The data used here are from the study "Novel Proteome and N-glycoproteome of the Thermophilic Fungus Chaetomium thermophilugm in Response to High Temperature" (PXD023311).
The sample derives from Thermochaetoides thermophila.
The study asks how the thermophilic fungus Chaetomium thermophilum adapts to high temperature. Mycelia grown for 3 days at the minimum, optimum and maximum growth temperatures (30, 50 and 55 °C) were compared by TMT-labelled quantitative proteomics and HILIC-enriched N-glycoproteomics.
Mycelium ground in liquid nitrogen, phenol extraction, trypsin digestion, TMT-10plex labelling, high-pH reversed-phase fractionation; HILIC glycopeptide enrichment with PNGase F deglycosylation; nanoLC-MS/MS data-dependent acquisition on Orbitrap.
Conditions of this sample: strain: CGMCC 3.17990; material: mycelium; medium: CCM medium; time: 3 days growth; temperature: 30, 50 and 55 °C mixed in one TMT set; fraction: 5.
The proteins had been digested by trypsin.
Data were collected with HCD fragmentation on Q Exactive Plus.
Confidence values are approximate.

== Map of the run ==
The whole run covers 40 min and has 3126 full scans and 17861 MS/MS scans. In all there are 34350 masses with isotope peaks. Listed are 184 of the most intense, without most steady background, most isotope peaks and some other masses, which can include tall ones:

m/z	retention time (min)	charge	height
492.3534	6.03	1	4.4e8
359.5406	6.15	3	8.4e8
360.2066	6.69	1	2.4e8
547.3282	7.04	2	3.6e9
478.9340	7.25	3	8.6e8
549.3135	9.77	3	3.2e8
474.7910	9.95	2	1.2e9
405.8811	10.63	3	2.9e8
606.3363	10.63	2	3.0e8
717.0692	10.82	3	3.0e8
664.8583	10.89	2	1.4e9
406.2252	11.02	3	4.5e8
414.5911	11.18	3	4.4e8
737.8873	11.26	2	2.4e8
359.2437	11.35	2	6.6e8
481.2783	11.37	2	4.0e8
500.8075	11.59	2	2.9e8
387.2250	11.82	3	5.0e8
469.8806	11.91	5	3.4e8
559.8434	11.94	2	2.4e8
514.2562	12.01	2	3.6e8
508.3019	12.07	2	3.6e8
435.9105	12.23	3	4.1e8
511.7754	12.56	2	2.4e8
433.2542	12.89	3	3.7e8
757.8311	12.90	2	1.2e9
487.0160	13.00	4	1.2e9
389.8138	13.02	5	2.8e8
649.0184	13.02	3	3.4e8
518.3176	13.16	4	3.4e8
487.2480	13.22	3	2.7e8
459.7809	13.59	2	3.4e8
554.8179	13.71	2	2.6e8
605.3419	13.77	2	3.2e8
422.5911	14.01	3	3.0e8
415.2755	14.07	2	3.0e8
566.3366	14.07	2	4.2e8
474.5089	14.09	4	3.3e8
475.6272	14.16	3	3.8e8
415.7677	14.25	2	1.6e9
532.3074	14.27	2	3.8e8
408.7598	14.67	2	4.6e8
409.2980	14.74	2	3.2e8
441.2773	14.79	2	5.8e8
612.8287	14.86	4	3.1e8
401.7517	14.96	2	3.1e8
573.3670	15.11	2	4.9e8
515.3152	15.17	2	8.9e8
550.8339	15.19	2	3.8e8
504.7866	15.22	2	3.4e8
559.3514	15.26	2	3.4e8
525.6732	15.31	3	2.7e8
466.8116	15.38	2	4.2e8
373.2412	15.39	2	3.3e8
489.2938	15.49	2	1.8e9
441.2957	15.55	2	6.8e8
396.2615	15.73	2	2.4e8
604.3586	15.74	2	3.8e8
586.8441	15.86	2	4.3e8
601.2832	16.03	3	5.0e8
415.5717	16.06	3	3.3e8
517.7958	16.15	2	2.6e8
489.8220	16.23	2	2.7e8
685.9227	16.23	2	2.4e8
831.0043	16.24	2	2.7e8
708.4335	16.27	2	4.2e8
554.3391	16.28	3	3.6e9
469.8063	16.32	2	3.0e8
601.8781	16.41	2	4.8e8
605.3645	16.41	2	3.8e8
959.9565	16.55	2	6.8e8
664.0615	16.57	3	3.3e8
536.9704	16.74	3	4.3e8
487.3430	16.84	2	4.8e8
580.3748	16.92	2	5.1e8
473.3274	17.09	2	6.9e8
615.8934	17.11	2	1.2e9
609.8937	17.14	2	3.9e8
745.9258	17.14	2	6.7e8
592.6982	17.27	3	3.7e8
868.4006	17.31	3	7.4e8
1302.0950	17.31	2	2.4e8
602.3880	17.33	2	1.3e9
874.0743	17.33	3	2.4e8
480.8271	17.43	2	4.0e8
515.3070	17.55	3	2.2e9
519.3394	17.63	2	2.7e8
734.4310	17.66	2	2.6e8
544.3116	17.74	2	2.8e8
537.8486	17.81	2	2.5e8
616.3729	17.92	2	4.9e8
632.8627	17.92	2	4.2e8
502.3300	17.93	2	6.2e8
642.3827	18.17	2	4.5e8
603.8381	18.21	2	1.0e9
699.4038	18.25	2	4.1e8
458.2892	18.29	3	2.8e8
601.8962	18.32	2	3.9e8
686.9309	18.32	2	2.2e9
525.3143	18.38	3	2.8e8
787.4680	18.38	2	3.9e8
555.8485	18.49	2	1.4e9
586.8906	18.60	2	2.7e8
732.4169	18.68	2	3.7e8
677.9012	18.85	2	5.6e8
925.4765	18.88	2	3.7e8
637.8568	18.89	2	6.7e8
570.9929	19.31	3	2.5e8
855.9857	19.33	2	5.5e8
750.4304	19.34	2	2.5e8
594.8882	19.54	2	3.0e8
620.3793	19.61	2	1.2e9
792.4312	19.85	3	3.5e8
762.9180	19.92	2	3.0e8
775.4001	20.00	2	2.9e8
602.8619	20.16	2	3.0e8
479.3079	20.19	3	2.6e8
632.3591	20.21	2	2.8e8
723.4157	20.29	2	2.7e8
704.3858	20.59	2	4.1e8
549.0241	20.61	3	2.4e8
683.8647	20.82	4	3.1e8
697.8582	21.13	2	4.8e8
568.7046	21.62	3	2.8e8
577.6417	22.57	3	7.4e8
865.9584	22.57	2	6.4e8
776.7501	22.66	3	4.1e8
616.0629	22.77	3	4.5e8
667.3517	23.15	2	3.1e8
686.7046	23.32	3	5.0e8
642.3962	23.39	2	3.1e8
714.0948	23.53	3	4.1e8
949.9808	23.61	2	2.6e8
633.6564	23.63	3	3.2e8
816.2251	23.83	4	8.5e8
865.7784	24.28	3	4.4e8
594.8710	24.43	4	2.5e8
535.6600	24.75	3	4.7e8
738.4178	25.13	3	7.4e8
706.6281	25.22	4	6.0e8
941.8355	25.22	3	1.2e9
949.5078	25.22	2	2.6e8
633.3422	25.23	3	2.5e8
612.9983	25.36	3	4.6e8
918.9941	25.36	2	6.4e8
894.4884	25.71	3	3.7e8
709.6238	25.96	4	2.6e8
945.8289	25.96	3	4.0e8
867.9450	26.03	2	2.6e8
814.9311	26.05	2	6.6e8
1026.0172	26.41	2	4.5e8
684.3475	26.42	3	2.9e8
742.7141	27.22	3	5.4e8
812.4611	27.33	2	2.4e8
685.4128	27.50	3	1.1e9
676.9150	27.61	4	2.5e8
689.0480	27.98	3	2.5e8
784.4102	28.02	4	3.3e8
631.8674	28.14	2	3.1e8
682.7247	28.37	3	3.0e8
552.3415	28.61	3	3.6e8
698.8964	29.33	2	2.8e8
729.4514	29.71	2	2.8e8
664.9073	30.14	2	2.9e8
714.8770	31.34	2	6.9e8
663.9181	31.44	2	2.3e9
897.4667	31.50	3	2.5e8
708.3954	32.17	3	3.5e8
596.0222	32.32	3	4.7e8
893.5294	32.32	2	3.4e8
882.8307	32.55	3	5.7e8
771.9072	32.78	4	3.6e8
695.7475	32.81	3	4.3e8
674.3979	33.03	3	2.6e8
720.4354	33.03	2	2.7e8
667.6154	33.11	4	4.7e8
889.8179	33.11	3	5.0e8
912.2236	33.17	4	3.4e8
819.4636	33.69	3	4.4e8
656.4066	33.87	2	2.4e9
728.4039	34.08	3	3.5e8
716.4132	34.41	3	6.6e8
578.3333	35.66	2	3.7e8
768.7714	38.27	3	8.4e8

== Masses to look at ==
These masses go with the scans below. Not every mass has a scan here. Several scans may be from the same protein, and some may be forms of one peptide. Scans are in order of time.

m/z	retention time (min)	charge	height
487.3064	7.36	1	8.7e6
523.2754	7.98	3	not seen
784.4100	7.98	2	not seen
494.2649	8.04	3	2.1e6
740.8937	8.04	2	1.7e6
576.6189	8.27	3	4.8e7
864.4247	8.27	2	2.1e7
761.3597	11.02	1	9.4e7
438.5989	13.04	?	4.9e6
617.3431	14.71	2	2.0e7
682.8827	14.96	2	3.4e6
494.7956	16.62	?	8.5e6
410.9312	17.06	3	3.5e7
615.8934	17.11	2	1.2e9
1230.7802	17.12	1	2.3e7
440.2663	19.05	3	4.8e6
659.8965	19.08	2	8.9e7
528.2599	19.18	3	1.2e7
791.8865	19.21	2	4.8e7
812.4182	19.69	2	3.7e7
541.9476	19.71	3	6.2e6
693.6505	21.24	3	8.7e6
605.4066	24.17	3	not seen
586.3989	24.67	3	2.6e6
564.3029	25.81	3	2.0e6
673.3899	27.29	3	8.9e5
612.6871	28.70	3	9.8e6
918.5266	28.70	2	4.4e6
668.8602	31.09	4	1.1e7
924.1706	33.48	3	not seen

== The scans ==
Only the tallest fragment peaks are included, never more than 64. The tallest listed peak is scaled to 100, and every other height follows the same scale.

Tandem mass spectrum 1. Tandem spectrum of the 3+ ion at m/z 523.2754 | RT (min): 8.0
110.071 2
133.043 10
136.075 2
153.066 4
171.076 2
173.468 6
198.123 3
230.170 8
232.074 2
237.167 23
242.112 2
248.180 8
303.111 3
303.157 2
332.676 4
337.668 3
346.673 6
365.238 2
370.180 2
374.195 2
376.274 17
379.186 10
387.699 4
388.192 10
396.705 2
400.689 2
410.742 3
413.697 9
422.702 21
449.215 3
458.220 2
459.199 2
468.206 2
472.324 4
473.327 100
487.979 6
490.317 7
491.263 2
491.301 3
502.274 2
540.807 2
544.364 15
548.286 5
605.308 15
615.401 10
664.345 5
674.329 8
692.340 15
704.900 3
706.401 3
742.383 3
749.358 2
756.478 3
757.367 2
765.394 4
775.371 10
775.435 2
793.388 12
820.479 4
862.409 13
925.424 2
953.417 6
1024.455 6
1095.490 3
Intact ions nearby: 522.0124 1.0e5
Fragment assignments:
y1+	376.274
y2+	473.327
y2++	237.167
y3+	544.364
y4+	615.401
y5+	775.435
b3+	491.263
b4+	548.286
b5+	605.308
b6+	692.340
b7+	793.388
b8+	953.417
b9+	1024.455
b10+	1095.490
b6-H2O+	674.329
b7-H2O+	775.371
a6+	664.345
a7+	765.394
a8+	925.424
int C[+57.0215]A	232.074
int C[+57.0215]AA	303.111
imm(C(cam))	133.043
whole tag	230.170
Candidate sequences:
* [+229.1629]-SSSGGSTC[+57.0215]AAPK[+229.1629] (prob. 0.99)

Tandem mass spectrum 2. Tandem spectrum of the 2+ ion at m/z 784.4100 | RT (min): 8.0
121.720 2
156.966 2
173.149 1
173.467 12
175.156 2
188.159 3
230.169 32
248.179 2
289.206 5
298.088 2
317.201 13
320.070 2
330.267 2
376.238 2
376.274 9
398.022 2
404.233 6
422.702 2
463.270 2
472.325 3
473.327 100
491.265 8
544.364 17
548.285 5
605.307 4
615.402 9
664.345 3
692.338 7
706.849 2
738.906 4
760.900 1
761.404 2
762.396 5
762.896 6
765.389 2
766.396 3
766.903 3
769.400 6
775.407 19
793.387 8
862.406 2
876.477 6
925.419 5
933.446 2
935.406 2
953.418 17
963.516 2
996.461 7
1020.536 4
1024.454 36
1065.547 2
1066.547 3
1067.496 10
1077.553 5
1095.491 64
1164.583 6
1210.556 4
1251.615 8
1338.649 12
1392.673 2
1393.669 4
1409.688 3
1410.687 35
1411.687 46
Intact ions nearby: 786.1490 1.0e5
The same neutral mass as scan 1, at another charge and at about the same time. Shared peaks include that scan's b7+, b8+, b9+, b10+, y1+, y2+, y3+ and y4+.
Fragment assignments:
y1+	376.274
y2+	473.327
y3+	544.364
y4+	615.402
y6+	876.477
y7+	963.516
y8+	1020.536
y9+	1077.553
y10+	1164.583
y11+	1251.615
b1+	317.201
b2+	404.233
b3+	491.265
b4+	548.285
b5+	605.307
b6+	692.338
b7+	793.387
b8+	953.418
b9+	1024.454
b10+	1095.491
b8-H2O+	935.406
a1+	289.206
a2+	376.238
a3+	463.270
a6+	664.345
a7+	765.389
a8+	925.419
a9+	996.461
a10+	1067.496
p-H2O++	775.407
whole tag	230.169
Candidate sequences:
* [+229.1629]-SSSGGSTC[+57.0215]AAPK[+229.1629] (prob. 0.99)

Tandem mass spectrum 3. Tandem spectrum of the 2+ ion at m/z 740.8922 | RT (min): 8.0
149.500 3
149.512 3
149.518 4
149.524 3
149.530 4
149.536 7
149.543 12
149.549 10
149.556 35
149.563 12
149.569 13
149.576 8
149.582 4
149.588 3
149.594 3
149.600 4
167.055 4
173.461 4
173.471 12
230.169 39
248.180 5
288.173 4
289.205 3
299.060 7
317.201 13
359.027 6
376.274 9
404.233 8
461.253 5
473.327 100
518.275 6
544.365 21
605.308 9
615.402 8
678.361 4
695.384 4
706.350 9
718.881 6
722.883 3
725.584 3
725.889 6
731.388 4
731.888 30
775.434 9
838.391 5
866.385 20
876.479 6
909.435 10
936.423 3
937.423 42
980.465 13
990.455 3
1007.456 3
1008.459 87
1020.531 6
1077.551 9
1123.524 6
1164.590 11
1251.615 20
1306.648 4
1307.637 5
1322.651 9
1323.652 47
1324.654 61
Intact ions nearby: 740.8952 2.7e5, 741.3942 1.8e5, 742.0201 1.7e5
Compared with scan 1, the neutral mass is about 87.03 Da lighter. Shared peaks include that scan's y1+, y2+, y3+, y4+ and y5+. Shifted by that mass: that scan's b3+ to 404.233 (b2+ here), b4+ to 461.253 (b3+ here), b5+ to 518.275 (b4+ here), b6+ to 605.308 (b5+ here), b7+ to 706.350 (b6+ here).
Fragment assignments:
y1+	376.274
y2+	473.327
y3+	544.365
y4+	615.402
y5+	775.434
y6+	876.479
y8+	1020.531
y9+	1077.551
y10+	1164.590
b1+	317.201
b2+	404.233
b3+	461.253
b4+	518.275
b5+	605.308
b6+	706.350
b7+	866.385
b8+	937.423
b9+	1008.459
b9-H2O+	990.455
a1+	289.205
a6+	678.361
a7+	838.391
a9+	980.465
p-H2O++	731.888
whole tag	230.169
Candidate sequences:
* [+229.1629]-SSGGSTC[+57.0215]AAPK[+229.1629] (prob. 0.99)

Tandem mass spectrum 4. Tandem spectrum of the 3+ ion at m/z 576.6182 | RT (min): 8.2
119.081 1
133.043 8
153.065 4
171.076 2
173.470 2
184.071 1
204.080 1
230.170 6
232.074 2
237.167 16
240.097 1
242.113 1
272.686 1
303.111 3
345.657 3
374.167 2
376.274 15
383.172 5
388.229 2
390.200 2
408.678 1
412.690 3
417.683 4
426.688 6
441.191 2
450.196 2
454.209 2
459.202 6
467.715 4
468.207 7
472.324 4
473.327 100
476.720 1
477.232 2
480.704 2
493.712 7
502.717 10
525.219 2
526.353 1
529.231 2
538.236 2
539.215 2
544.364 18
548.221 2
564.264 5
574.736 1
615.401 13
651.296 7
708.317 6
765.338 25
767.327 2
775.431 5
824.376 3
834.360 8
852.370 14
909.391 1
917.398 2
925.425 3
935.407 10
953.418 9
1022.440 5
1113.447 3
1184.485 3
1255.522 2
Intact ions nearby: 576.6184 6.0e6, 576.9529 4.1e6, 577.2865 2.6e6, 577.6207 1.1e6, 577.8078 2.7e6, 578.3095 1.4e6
Relative to scan 2, this peptide measures about 160.03 Da heavier. Shared peaks include scan 2's y1+, y2+, y3+ and y4+. Shifted by that mass: that scan's b1+ to 477.232 (b2+ here), b2+ to 564.264 (b3+ here), b3+ to 651.296 (b4+ here), b4+ to 708.317 (b5+ here), b5+ to 765.338 (b6+ here).
Fragment assignments:
y1+	376.274
y2+	473.327
y2++	237.167
y3+	544.364
y3++	272.686
y4+	615.401
y5+	775.431
b1+	390.200
b2+	477.232
b3+	564.264
b4+	651.296
b5+	708.317
b6+	765.338
b7+	852.370
b8+	953.418
b9+	1113.447
b10+	1184.485
b11+	1255.522
y3-H2O+	526.353
b7-H2O+	834.360
b8-H2O+	935.407
a7+	824.376
a8+	925.425
int C[+57.0215]A-CO	204.080
int C[+57.0215]A	232.074
int C[+57.0215]AA	303.111
imm(C(cam))	133.043
whole tag	230.170
Candidate sequences:
* [+229.1629]-C[+57.0215]SSSGGSTC[+57.0215]AAPK[+229.1629] (prob. 0.99)

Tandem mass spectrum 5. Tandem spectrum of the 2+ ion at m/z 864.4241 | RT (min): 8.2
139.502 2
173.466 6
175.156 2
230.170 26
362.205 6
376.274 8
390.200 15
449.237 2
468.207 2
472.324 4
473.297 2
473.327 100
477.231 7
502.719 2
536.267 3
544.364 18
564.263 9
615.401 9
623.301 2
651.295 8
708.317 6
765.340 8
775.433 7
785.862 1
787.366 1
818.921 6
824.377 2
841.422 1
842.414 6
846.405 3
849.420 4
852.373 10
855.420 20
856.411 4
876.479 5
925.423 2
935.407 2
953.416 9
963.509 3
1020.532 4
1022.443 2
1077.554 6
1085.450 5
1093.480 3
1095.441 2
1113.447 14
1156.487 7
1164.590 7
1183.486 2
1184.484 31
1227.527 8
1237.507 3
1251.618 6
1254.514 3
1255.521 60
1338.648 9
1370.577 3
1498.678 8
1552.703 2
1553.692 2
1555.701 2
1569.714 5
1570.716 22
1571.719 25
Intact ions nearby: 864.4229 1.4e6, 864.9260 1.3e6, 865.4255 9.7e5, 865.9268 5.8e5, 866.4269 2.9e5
Same neutral mass as scan 4, in a different charge state and at about the same time. Shared peaks include that scan's b9+, b10+, b11+, y1+, y2+, y3+, y4+ and y5+.
Fragment assignments:
y1+	376.274
y2+	473.327
y3+	544.364
y4+	615.401
y5+	775.433
y6+	876.479
y7+	963.509
y8+	1020.532
y9+	1077.554
y10+	1164.590
y11+	1251.618
y12+	1338.648
b1+	390.200
b2+	477.231
b3+	564.263
b4+	651.295
b5+	708.317
b6+	765.340
b7+	852.373
b8+	953.416
b9+	1113.447
b10+	1184.484
b11+	1255.521
b8-H2O+	935.407
b9-H2O+	1095.441
b11-H2O+	1237.507
a1+	362.205
a2+	449.237
a3+	536.267
a4+	623.301
a7+	824.377
a8+	925.423
a9+	1085.450
a10+	1156.487
a11+	1227.527
p-H2O++	855.420
whole tag	230.170
Candidate sequences:
* [+229.1629]-C[+57.0215]SSSGGSTC[+57.0215]AAPK[+229.1629] (prob. 0.99)

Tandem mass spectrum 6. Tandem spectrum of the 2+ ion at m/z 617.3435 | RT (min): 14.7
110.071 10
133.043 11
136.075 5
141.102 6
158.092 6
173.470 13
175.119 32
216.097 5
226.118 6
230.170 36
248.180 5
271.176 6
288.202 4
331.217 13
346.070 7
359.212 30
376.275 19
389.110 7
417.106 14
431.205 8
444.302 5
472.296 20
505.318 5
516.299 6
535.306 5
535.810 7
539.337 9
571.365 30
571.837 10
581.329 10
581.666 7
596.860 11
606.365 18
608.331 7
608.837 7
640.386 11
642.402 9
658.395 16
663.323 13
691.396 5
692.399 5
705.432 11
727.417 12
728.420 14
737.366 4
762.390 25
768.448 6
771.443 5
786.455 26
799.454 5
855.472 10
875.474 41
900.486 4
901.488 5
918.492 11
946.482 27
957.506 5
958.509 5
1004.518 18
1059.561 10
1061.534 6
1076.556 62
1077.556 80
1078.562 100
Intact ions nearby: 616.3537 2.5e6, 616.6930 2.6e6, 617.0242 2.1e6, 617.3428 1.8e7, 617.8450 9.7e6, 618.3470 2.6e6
Fragment assignments:
y1+	175.119
y2+	288.202
y5+	663.323
y6+	762.390
y7+	875.474
b1+	359.212
b2+	472.296
b3+	571.365
b4+	658.395
b5+	786.455
b6+	946.482
b7+	1059.561
y1-NH3+	158.092
y2-NH3+	271.176
y3-NH3+	431.205
b4-H2O+	640.386
b5-H2O+	768.448
a1+	331.217
a2+	444.302
a6+	918.492
imm(C(cam))	133.043
whole tag	230.170
Candidate sequences:
* [+229.1629]-EIVSQC[+57.0215]IR (prob. 0.99)

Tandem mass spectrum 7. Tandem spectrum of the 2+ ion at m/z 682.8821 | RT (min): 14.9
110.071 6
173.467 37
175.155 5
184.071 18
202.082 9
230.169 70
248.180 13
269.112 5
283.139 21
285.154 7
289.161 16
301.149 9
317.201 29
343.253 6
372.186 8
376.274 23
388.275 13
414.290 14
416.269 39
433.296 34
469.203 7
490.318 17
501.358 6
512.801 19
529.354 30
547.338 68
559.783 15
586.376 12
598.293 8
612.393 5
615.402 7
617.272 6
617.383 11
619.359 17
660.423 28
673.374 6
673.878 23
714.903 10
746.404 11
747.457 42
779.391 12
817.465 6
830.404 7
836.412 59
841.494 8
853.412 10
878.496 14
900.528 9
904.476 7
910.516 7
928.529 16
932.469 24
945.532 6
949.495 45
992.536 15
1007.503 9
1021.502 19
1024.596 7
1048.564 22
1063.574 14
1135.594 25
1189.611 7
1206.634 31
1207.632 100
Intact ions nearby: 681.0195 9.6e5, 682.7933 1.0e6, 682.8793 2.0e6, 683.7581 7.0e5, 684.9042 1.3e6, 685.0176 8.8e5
Fragment assignments:
y1+	376.274
y2+	433.296
y4+	619.359
y5+	779.391
y6+	836.412
y7+	949.495
y8+	1048.564
b1+	317.201
b2+	416.269
b3+	529.354
b4+	586.376
b5+	746.404
b7+	932.469
a2+	388.275
a3+	501.358
a7+	904.476
p-H2O++	673.878
whole tag	230.169
Candidate sequences:
* [+229.1629]-SVLGC[+57.0215]GEGK[+229.1629] (prob. 0.99)

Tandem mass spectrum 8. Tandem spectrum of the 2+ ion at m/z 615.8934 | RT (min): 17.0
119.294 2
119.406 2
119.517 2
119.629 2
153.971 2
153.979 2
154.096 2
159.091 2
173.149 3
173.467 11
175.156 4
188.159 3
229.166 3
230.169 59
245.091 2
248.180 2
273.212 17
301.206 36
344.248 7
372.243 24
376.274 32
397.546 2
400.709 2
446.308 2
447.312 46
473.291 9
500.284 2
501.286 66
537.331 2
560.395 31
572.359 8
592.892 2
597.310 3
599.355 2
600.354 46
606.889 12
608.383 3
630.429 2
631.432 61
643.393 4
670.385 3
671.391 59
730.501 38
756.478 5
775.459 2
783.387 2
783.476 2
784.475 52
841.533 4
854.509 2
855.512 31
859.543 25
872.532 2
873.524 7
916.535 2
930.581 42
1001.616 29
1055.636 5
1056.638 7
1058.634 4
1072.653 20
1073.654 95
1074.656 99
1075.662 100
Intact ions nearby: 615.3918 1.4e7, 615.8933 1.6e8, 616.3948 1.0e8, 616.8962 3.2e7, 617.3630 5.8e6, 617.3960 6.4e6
Fragment assignments:
y1+	376.274
y2+	447.312
y3+	560.395
y4+	631.432
y5+	730.501
y6+	859.543
y7+	930.581
b1+	301.206
b2+	372.243
b3+	501.286
b4+	600.354
b5+	671.391
b6+	784.475
b7+	855.512
y6-H2O+	841.533
a1+	273.212
a2+	344.248
a3+	473.291
a4+	572.359
a5+	643.393
a6+	756.478
p-H2O++	606.889
whole tag	230.169
Candidate sequences:
* [+229.1629]-AAEVALAK[+229.1629] (prob. 0.99)

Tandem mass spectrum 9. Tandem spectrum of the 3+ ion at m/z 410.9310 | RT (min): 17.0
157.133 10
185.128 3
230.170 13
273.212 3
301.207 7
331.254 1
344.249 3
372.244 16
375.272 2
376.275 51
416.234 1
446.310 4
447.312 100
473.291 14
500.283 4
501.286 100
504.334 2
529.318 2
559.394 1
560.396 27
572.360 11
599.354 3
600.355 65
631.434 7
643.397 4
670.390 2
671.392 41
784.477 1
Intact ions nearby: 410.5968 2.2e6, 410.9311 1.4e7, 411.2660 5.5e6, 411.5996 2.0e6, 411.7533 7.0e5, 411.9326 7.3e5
The same neutral mass as scan 8, in a different charge state and at about the same time. The peaks in common include that scan's b3+, b4+, b5+, b6+, y1+, y2+, y3+ and y4+.
Fragment assignments:
y1+	376.275
y2+	447.312
y3+	560.396
y4+	631.434
b1+	301.207
b2+	372.244
b3+	501.286
b4+	600.355
b5+	671.392
b6+	784.477
a1+	273.212
a2+	344.249
a3+	473.291
a4+	572.360
a5+	643.397
int AL-CO	157.133
int AL	185.128
whole tag	230.170
Candidate sequences:
* [+229.1629]-AAEVALAK[+229.1629] (prob. 0.99)

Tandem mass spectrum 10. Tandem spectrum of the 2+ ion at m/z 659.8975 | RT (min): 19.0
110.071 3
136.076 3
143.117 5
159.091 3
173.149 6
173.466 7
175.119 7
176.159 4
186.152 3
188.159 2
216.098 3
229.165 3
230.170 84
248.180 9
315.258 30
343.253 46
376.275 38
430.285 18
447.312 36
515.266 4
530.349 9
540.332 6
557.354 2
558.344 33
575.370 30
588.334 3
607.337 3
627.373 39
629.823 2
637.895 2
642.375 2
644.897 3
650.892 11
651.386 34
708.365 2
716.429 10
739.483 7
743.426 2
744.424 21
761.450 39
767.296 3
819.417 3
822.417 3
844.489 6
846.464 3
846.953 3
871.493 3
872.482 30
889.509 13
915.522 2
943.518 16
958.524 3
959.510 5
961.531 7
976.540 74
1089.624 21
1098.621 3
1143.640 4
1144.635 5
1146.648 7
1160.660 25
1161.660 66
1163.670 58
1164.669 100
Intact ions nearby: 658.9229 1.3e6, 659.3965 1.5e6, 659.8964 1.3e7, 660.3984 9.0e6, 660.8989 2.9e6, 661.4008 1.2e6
Fragment assignments:
y1+	376.275
y2+	447.312
y3+	575.370
y4+	761.450
y5+	889.509
y6+	976.540
b1+	343.253
b2+	430.285
b3+	558.344
b4+	744.424
b5+	872.482
b6+	943.518
y6-H2O+	958.524
y6-NH3+	959.510
b3-H2O+	540.332
a1+	315.258
a3+	530.349
a4+	716.429
a5+	844.489
a6+	915.522
p-H2O++	650.892
p-NH3++	651.386
int SQ	216.098
imm(W)	159.091
whole tag	230.170
Candidate sequences:
* [+229.1629]-ISQWQAK[+229.1629] (prob. 0.99)

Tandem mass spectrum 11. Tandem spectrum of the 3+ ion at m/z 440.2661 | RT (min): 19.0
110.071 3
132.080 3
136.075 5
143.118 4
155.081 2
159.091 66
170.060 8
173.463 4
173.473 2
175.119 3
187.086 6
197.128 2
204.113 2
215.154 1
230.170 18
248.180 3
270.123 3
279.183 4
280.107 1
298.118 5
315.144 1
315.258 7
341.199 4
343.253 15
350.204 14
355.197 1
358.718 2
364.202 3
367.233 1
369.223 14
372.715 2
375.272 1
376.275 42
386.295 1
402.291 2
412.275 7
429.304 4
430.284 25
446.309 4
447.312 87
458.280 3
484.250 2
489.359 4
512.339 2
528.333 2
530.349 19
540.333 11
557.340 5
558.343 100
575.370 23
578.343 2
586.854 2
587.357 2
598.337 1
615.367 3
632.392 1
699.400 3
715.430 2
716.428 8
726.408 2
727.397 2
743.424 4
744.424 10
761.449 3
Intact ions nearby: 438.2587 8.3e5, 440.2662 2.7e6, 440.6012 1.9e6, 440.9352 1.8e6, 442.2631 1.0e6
Same neutral mass as scan 10, at another charge and at about the same time. Recurring here: that scan's b1+, b2+, b3+, b4+, y1+, y2+, y3+ and y4+.
Fragment assignments:
y1+	376.275
y2+	447.312
y3+	575.370
y4+	761.449
b1+	343.253
b2+	430.284
b3+	558.343
b4+	744.424
y2-H2O+	429.304
y4-NH3++	372.715
b2-H2O+	412.275
b3-H2O+	540.333
b4-H2O+	726.408
b4-NH3+	727.397
a1+	315.258
a2+	402.291
a3+	530.349
a4+	716.428
int QW	315.144
imm(W)	159.091
whole tag	230.170
Candidate sequences:
* [+229.1629]-ISQWQAK[+229.1629] (prob. 0.99)

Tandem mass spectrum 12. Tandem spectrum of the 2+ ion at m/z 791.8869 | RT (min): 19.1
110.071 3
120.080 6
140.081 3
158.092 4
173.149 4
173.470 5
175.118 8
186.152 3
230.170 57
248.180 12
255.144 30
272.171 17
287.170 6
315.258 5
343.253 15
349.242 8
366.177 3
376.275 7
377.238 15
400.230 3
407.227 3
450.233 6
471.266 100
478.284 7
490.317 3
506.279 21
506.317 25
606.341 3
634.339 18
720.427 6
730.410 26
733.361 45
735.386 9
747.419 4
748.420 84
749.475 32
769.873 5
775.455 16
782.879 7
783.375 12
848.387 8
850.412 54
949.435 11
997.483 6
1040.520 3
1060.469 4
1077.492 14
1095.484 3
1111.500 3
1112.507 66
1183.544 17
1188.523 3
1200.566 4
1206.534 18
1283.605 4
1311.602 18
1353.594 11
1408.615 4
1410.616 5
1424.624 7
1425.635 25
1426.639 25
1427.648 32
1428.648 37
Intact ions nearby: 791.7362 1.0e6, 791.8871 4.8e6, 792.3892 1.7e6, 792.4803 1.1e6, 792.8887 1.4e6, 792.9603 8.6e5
Fragment assignments:
y1+	175.118
y2+	272.171
y3+	400.230
y4+	471.266
y6+	733.361
y7+	848.387
y8+	949.435
y9+	1077.492
y10+	1206.534
b1+	377.238
b2+	506.279
b3+	634.339
b4+	735.386
b5+	850.412
b6+	997.483
b7+	1112.507
b8+	1183.544
b9+	1311.602
y1-NH3+	158.092
y2-NH3+	255.144
y9-NH3+	1060.469
y10-H2O+	1188.523
b7-NH3+	1095.484
a1+	349.242
a2+	478.284
a3+	606.341
a9+	1283.605
p-H2O++	782.879
p-NH3++	783.375
imm(F)	120.080
whole tag	230.170
Candidate sequences:
* [+229.1629]-FEQTDFDAQPR (prob. 0.99)

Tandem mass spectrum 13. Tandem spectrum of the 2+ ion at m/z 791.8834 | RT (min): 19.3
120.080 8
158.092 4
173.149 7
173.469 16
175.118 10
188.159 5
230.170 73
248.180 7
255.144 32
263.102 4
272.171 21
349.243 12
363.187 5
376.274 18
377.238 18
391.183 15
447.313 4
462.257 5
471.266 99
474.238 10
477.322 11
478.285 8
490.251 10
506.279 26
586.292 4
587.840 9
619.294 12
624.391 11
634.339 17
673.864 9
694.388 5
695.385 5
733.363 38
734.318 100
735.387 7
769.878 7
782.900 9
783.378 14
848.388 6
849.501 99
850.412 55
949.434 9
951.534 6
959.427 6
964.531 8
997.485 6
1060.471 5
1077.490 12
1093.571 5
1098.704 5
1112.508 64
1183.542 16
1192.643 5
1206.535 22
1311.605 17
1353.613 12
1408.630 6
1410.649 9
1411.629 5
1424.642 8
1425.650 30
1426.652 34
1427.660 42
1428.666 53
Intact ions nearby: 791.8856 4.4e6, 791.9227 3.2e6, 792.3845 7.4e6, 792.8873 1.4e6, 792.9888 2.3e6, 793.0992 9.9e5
Same precursor as scan 12 and at about the same time. Recurring here: that scan's y1+, y2+, y4+, y6+, y7+, y8+, y9+ and y10+.
Fragment assignments:
y1+	175.118
y2+	272.171
y4+	471.266
y5+	586.292
y6+	733.363
y7+	848.388
y8+	949.434
y9+	1077.490
y10+	1206.535
b1+	377.238
b2+	506.279
b3+	634.339
b4+	735.387
b5+	850.412
b6+	997.485
b7+	1112.508
b8+	1183.542
b9+	1311.605
y1-NH3+	158.092
y2-NH3+	255.144
y9-NH3+	1060.471
a1+	349.243
a2+	478.285
p-NH3++	783.378
int DF	263.102
imm(F)	120.080
whole tag	230.170
Candidate sequences:
* [+229.1629]-FEQTDFDAQPR (prob. 0.99)

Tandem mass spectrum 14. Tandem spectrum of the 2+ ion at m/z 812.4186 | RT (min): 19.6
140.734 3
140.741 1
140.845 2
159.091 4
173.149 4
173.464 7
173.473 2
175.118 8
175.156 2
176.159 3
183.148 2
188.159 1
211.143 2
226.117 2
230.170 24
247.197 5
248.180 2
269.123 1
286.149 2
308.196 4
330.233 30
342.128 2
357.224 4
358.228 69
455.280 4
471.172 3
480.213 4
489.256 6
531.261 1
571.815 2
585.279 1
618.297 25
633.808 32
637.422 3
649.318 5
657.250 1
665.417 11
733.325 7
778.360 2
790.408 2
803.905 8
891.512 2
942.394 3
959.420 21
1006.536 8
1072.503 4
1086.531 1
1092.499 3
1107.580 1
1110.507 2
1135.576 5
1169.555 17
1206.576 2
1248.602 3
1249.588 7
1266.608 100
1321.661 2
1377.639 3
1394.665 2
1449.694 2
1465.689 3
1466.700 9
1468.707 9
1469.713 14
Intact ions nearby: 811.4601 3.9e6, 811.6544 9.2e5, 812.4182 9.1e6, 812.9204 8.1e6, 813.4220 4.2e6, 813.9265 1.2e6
Fragment assignments:
y1+	175.118
y3+	489.256
y4+	618.297
y5+	733.325
y7+	959.420
y7++	480.213
y8+	1072.503
y9+	1169.555
y9++	585.279
y10+	1266.608
y10++	633.808
b1+	358.228
b2+	455.280
b4+	665.417
b6+	891.512
b7+	1006.536
b8+	1135.576
b9+	1321.661
y2-NH3+	286.149
y7-NH3+	942.394
y10-H2O+	1248.602
y10-NH3+	1249.588
a1+	330.233
a4+	637.422
a8+	1107.580
p-NH3++	803.905
int PL-CO	183.148
int PL	211.143
int PPL	308.196
int PED	342.128
int PEDE	471.172
int PPLPED	649.318
int PEDEW	657.250
imm(W)	159.091
whole tag	230.170
Candidate sequences:
* [+229.1629]-QPPLPEDEWQR (prob. 0.99)

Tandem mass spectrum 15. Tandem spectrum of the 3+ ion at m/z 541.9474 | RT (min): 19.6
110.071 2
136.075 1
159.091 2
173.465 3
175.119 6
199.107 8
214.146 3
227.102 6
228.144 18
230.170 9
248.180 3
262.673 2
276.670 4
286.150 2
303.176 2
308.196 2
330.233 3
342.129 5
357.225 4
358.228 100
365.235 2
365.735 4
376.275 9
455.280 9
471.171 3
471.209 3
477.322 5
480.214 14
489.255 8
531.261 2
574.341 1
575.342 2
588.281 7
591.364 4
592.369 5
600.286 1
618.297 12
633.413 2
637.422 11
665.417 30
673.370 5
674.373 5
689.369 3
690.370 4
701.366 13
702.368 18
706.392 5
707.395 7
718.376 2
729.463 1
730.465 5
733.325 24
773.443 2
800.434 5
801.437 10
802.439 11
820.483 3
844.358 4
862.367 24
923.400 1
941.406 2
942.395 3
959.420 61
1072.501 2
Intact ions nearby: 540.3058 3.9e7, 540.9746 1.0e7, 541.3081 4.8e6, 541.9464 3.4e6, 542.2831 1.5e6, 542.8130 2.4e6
Same neutral mass as scan 14, at another charge and at about the same time. The peaks in common include that scan's b4+, y1+, y3+, y4+, y5+, y7+, y7++ and y8+.
Fragment assignments:
y1+	175.119
y2+	303.176
y3+	489.255
y4+	618.297
y5+	733.325
y6+	862.367
y7+	959.420
y7++	480.214
y8+	1072.501
b1+	358.228
b2+	455.280
b4+	665.417
y2-NH3+	286.150
y4-H2O+	600.286
y6-H2O+	844.358
y7-H2O+	941.406
y7-NH3+	942.395
y7-H2O++	471.209
a1+	330.233
a4+	637.422
int PE-CO	199.107
int PE	227.102
int PPL	308.196
int PED	342.129
int PEDE	471.171
imm(W)	159.091
whole tag	230.170
Candidate sequences:
* [+229.1629]-QPPLPEDEWQR (prob. 0.99)

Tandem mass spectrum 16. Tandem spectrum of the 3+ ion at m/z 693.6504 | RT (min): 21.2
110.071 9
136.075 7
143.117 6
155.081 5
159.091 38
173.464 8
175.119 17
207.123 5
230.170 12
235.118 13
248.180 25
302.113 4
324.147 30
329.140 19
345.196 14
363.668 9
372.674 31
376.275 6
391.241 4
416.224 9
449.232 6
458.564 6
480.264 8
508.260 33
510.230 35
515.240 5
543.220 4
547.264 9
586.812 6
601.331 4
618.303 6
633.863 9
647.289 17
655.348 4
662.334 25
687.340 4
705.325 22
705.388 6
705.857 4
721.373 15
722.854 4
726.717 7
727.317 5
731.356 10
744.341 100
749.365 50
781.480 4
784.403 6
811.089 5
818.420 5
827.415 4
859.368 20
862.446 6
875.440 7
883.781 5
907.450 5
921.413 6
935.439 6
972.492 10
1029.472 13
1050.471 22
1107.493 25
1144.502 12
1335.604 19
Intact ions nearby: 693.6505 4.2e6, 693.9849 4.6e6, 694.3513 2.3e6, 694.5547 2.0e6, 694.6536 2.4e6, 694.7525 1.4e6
Fragment assignments:
y1+	175.119
y4+	510.230
y5+	647.289
y5++	324.147
y6+	744.341
y6++	372.674
y7+	859.368
y9+	1029.472
y9++	515.240
y10+	1144.502
b1+	345.196
b2+	508.260
b4+	662.334
b5+	749.365
b6+	935.439
b7+	1050.471
b8+	1107.493
b10+	1335.604
y6-NH3+	727.317
y6-H2O++	363.668
b5-H2O+	731.356
a2+	480.264
a5+	721.373
a6+	907.450
int PG	155.081
int PH-CO	207.123
int PH	235.118
int WD	302.113
int PGSWD	543.220
imm(H)	110.071
imm(Y)	136.075
imm(W)	159.091
whole tag	230.170
Candidate sequences:
* [+229.1629]-DYPGSWDGIDPHGYDR (prob. 0.99)

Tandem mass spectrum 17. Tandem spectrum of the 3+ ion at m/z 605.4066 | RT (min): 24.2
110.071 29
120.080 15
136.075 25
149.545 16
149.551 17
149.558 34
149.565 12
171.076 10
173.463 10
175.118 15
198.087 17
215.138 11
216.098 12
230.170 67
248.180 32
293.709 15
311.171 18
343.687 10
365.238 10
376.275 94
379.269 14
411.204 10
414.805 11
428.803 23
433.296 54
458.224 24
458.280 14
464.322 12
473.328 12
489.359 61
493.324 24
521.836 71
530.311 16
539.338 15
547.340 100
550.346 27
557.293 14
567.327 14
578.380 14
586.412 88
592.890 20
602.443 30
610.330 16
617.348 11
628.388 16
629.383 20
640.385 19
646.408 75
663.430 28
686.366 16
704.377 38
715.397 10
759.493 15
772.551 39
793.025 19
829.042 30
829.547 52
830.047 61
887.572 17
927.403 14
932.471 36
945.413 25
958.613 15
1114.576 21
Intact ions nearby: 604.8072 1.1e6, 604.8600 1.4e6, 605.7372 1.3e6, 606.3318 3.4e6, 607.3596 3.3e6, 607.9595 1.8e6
Fragment assignments: none made
Candidate sequences: no confident match

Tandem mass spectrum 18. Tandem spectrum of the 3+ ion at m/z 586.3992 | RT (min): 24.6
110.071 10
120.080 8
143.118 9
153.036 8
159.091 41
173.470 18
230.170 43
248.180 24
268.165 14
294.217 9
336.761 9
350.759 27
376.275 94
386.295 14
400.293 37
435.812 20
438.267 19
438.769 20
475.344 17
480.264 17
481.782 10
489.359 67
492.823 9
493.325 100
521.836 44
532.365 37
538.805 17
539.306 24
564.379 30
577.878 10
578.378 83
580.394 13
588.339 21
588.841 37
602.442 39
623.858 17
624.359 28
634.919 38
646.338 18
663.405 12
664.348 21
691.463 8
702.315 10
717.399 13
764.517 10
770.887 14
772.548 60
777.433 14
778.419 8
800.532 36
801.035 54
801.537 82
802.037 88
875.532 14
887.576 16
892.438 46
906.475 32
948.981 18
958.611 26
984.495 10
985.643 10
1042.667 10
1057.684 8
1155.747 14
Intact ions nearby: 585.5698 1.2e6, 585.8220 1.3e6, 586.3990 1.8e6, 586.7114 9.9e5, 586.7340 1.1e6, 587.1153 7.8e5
Fragment assignments:
y1+	376.275
y2+	489.359
y3+	602.442
y5+	772.548
y6+	887.576
y7+	958.611
y8+	1057.684
b1++	294.217
b2++	350.759
b3++	400.293
b4++	435.812
b5+	985.643
b5++	493.325
b6+	1042.667
b6++	521.836
b7+	1155.747
b7++	578.378
b8++	634.919
b9++	691.463
p-H2O+++	580.394
whole tag	230.170
Candidate sequences:
* [+229.1629]-K[+229.1629]LVADGLIIK[+229.1629] (prob. 0.99)

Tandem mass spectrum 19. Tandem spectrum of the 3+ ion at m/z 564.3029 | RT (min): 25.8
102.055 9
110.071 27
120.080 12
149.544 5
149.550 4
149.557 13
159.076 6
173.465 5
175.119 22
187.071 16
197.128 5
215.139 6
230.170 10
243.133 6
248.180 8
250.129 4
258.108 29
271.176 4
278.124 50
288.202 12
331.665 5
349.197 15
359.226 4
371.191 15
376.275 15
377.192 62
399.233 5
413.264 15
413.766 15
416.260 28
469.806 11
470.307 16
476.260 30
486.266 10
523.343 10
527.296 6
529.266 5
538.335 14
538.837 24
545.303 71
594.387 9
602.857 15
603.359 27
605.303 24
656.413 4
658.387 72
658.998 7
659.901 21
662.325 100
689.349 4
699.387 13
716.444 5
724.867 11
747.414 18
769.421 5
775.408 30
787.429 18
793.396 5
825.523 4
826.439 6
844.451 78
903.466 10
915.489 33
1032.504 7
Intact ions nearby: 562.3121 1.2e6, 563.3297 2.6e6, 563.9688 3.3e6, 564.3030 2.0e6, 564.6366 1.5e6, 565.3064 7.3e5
Fragment assignments: none made
Candidate sequences: no reliable match

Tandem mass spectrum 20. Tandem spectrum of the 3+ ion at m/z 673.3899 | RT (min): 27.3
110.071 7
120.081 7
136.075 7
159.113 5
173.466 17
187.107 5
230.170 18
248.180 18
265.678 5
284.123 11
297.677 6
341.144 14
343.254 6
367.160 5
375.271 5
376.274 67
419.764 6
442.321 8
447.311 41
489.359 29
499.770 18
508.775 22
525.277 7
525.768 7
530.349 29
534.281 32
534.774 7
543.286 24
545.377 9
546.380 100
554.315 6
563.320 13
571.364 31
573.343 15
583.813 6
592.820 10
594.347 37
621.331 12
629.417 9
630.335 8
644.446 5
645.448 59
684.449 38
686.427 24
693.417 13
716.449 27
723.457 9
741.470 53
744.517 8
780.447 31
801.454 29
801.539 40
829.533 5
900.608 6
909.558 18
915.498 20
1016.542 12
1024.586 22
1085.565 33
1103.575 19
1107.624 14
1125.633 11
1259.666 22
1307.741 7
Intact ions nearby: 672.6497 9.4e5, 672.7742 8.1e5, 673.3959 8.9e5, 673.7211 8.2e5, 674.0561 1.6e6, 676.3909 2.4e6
Fragment assignments:
y1+	376.274
y2+	447.311
y3+	594.347
y3++	297.677
y4+	693.417
y5+	780.447
b1+	343.254
b2+	442.321
b3+	571.364
b4+	684.449
b5+	741.470
b7+	909.558
b8+	1024.586
b9+	1125.633
y3-CH4SO+	530.349
y3-CH4SO++	265.678
y4-CH4SO+	629.417
y5-CH4SO+	716.449
y6-CH4SO+	829.533
b5-H2O+	723.457
b9-H2O+	1107.624
b11-H2O+	1307.741
int PAD	284.123
int GPAD	341.144
whole tag	230.170
Candidate sequences:
* [+229.1629]-IVEIGPADTLSVM[+15.9949]AK[+229.1629] (prob. 0.99)

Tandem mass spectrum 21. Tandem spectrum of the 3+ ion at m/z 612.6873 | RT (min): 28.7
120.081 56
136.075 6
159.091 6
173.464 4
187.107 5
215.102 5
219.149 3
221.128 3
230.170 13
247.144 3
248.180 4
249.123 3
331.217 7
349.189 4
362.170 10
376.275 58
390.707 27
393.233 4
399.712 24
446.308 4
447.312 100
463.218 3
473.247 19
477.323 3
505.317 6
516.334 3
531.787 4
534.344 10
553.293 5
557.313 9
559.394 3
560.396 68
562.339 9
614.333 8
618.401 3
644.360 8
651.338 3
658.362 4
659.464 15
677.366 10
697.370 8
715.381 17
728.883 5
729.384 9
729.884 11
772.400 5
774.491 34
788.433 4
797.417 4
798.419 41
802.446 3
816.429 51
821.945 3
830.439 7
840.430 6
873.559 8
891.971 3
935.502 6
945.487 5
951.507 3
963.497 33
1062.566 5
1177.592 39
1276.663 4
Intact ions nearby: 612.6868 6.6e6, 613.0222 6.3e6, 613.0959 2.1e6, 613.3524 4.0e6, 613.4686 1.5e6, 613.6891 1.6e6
Fragment assignments:
y1+	376.275
y2+	447.312
y3+	560.396
y4+	659.464
y5+	774.491
y6+	873.559
b1+	331.217
b3+	557.313
b4+	614.333
b5+	715.381
b6+	816.429
b7+	963.497
b8+	1062.566
b9+	1177.592
b10+	1276.663
b5-H2O+	697.370
b6-H2O+	798.419
b7-H2O+	945.487
a6+	788.433
a7+	935.502
int VD-CO	187.107
int VD	215.102
int FV-CO	219.149
int TF-CO	221.128
int FV	247.144
int TF	249.123
int FVD	362.170
int TFVD	463.218
imm(F)	120.081
whole tag	230.170
Candidate sequences:
* [+229.1629]-TPEGTTFVDVLAK[+229.1629] (prob. 0.99)

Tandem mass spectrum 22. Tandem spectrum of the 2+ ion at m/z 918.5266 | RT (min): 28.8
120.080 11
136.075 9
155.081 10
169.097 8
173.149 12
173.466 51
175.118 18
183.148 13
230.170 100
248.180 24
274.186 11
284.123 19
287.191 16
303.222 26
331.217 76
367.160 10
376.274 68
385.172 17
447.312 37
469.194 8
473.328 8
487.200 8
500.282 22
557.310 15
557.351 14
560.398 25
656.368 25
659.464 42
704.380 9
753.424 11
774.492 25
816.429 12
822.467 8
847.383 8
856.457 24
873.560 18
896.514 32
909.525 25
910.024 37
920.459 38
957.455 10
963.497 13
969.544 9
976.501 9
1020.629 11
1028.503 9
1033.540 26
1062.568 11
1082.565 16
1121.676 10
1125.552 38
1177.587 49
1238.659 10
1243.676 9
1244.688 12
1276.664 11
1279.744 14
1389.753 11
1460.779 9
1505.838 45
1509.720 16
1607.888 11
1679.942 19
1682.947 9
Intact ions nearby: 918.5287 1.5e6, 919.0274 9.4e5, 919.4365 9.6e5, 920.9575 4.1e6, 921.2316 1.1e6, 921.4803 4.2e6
The same neutral mass as scan 21, at another charge and at about the same time. Recurring here: that scan's b9+, b10+, y1+, y2+, y3+, y4+, y5+ and y6+.
Fragment assignments:
y1+	376.274
y2+	447.312
y3+	560.398
y4+	659.464
y5+	774.492
y6+	873.560
y7+	1020.629
y8+	1121.676
y10+	1279.744
y12+	1505.838
y12++	753.424
b1+	331.217
b3+	557.310
b6+	816.429
b7+	963.497
b8+	1062.568
b9+	1177.587
b10+	1276.664
b11+	1389.753
b12+	1460.779
a1+	303.222
p-H2O++	909.525
int PEG	284.123
int PEGT	385.172
imm(F)	120.080
whole tag	230.170
p-H2O++ 13C	910.024
Candidate sequences:
* [+229.1629]-TPEGTTFVDVLAK[+229.1629] (prob. 0.99)

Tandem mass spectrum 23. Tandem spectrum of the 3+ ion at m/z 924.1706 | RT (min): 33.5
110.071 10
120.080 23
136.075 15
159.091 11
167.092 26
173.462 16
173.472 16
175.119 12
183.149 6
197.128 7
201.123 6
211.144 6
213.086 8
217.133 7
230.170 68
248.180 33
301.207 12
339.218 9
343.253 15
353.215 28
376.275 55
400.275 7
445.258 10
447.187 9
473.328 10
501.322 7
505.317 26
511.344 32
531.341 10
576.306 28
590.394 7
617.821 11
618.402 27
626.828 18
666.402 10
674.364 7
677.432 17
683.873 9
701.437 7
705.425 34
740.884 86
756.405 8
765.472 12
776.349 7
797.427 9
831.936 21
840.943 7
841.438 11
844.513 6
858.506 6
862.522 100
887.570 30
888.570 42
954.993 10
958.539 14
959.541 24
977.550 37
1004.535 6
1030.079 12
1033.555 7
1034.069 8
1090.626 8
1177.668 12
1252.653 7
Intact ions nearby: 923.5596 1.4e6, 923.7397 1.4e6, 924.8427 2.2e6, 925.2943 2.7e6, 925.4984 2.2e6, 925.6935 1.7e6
Fragment assignments:
y1+	376.275
y2+	505.317
y3+	618.402
y4+	765.472
y5+	862.522
y6+	977.550
y7+	1090.626
y8+	1177.668
y16++	1033.555
b1+	343.253
b3+	511.344
b4+	705.425
b4++	353.215
b6++	445.258
b8++	576.306
b9+	1252.653
b9++	626.828
b11++	740.884
b12++	797.427
b13++	840.943
b15++	954.993
y5-H2O+	844.513
y6-H2O+	959.541
b9-H2O++	617.821
b10-H2O++	674.364
b13-H2O++	831.936
a4+	677.432
int LS	201.123
int DP	213.086
int PSFD	447.187
imm(H)	110.071
imm(F)	120.080
whole tag	230.170
b13++ 13C	841.438
Candidate sequences:
* [+229.1629]-LPAH[+57.0215]PSFDTLDLSIDPFLEK[+229.1629] (prob. 0.90)

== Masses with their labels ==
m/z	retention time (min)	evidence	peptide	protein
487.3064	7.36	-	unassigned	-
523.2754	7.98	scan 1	[+229.1629]-SSSGGSTC[+57.0215]AAPK[+229.1629]	SH3b domain-containing protein (G0RZV2)
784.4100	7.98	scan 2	[+229.1629]-SSSGGSTC[+57.0215]AAPK[+229.1629]	SH3b domain-containing protein (G0RZV2)
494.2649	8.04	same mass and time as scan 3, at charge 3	[+229.1629]-SSGGSTC[+57.0215]AAPK[+229.1629]	SH3b domain-containing protein (G0RZV2)
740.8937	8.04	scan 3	[+229.1629]-SSGGSTC[+57.0215]AAPK[+229.1629]	SH3b domain-containing protein (G0RZV2)
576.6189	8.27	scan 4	[+229.1629]-C[+57.0215]SSSGGSTC[+57.0215]AAPK[+229.1629]	SH3b domain-containing protein (G0RZV2)
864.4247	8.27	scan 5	[+229.1629]-C[+57.0215]SSSGGSTC[+57.0215]AAPK[+229.1629]	SH3b domain-containing protein (G0RZV2)
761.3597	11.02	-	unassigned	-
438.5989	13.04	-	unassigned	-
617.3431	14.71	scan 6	[+229.1629]-EIVSQC[+57.0215]IR	Fatty acid synthase subunit alpha (G0S866)
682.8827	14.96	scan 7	[+229.1629]-SVLGC[+57.0215]GEGK[+229.1629]	Ribosomal protein L19 (G0S9T3)
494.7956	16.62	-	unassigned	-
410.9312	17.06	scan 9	[+229.1629]-AAEVALAK[+229.1629]	SH3b domain-containing protein (G0RZV2)
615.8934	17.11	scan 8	[+229.1629]-AAEVALAK[+229.1629]	SH3b domain-containing protein (G0RZV2)
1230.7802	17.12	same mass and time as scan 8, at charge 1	[+229.1629]-AAEVALAK[+229.1629]	SH3b domain-containing protein (G0RZV2)
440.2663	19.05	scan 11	[+229.1629]-ISQWQAK[+229.1629]	Eukaryotic translation initiation factor 3 subunit H (G0S4M8)
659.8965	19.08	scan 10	[+229.1629]-ISQWQAK[+229.1629]	Eukaryotic translation initiation factor 3 subunit H (G0S4M8)
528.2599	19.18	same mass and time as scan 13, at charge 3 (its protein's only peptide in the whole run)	[+229.1629]-FEQTDFDAQPR	NADH-ubiquinone oxidoreductase-like protein (G0S6J1) (rests on one peptide)
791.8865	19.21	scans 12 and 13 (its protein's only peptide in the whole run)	[+229.1629]-FEQTDFDAQPR	NADH-ubiquinone oxidoreductase-like protein (G0S6J1) (rests on one peptide)
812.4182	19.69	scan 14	[+229.1629]-QPPLPEDEWQR	Eukaryotic translation initiation factor 3 subunit H (G0S4M8)
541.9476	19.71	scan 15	[+229.1629]-QPPLPEDEWQR	Eukaryotic translation initiation factor 3 subunit H (G0S4M8)
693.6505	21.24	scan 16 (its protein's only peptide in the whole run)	[+229.1629]-DYPGSWDGIDPHGYDR	Uncharacterized protein (G0S9G5) (rests on one peptide)
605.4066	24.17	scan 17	unassigned	-
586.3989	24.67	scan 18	[+229.1629]-K[+229.1629]LVADGLIIK[+229.1629]	Ribosomal protein L19 (G0S9T3)
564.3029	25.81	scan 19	unassigned	-
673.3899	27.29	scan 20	[+229.1629]-IVEIGPADTLSVM[+15.9949]AK[+229.1629]	Fatty acid synthase subunit alpha (G0S866)
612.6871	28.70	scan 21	[+229.1629]-TPEGTTFVDVLAK[+229.1629]	Ribosomal protein L19 (G0S9T3)
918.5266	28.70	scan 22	[+229.1629]-TPEGTTFVDVLAK[+229.1629]	Ribosomal protein L19 (G0S9T3)
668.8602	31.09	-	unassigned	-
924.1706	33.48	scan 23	[+229.1629]-LPAH[+57.0215]PSFDTLDLSIDPFLEK[+229.1629]	Eukaryotic translation initiation factor 3 subunit H (G0S4M8)

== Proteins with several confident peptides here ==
- Scans 1, 2, 3, 4, 5, 8 and 9: 4 peptides of SH3b domain-containing protein (CTHT_0004310, G0RZV2, Chaetomium thermophilum). These scans cover residues 91-103 and 244-251 of its 263 residues.
- Scans 6 and 20: 2 peptides of Fatty acid synthase subunit alpha (CTHT_0037740, G0S866, Chaetomium thermophilum). These scans cover residues 44-58 and 428-435 of its 1865 residues.
- Scans 7, 18, 21 and 22: 3 peptides of Ribosomal protein L19 (CTHT_0047080, G0S9T3, Chaetomium thermophilum). These scans cover residues 792-804, 2719-2727 and 2749-2758 of its 2898 residues.
- Scans 10, 11, 14, 15 and 23: 3 peptides of Eukaryotic translation initiation factor 3 subunit H (CTHT_0031570, G0S4M8, Chaetomium thermophilum). These scans cover residues 432-451, 484-490 and 503-513 of its 561 residues.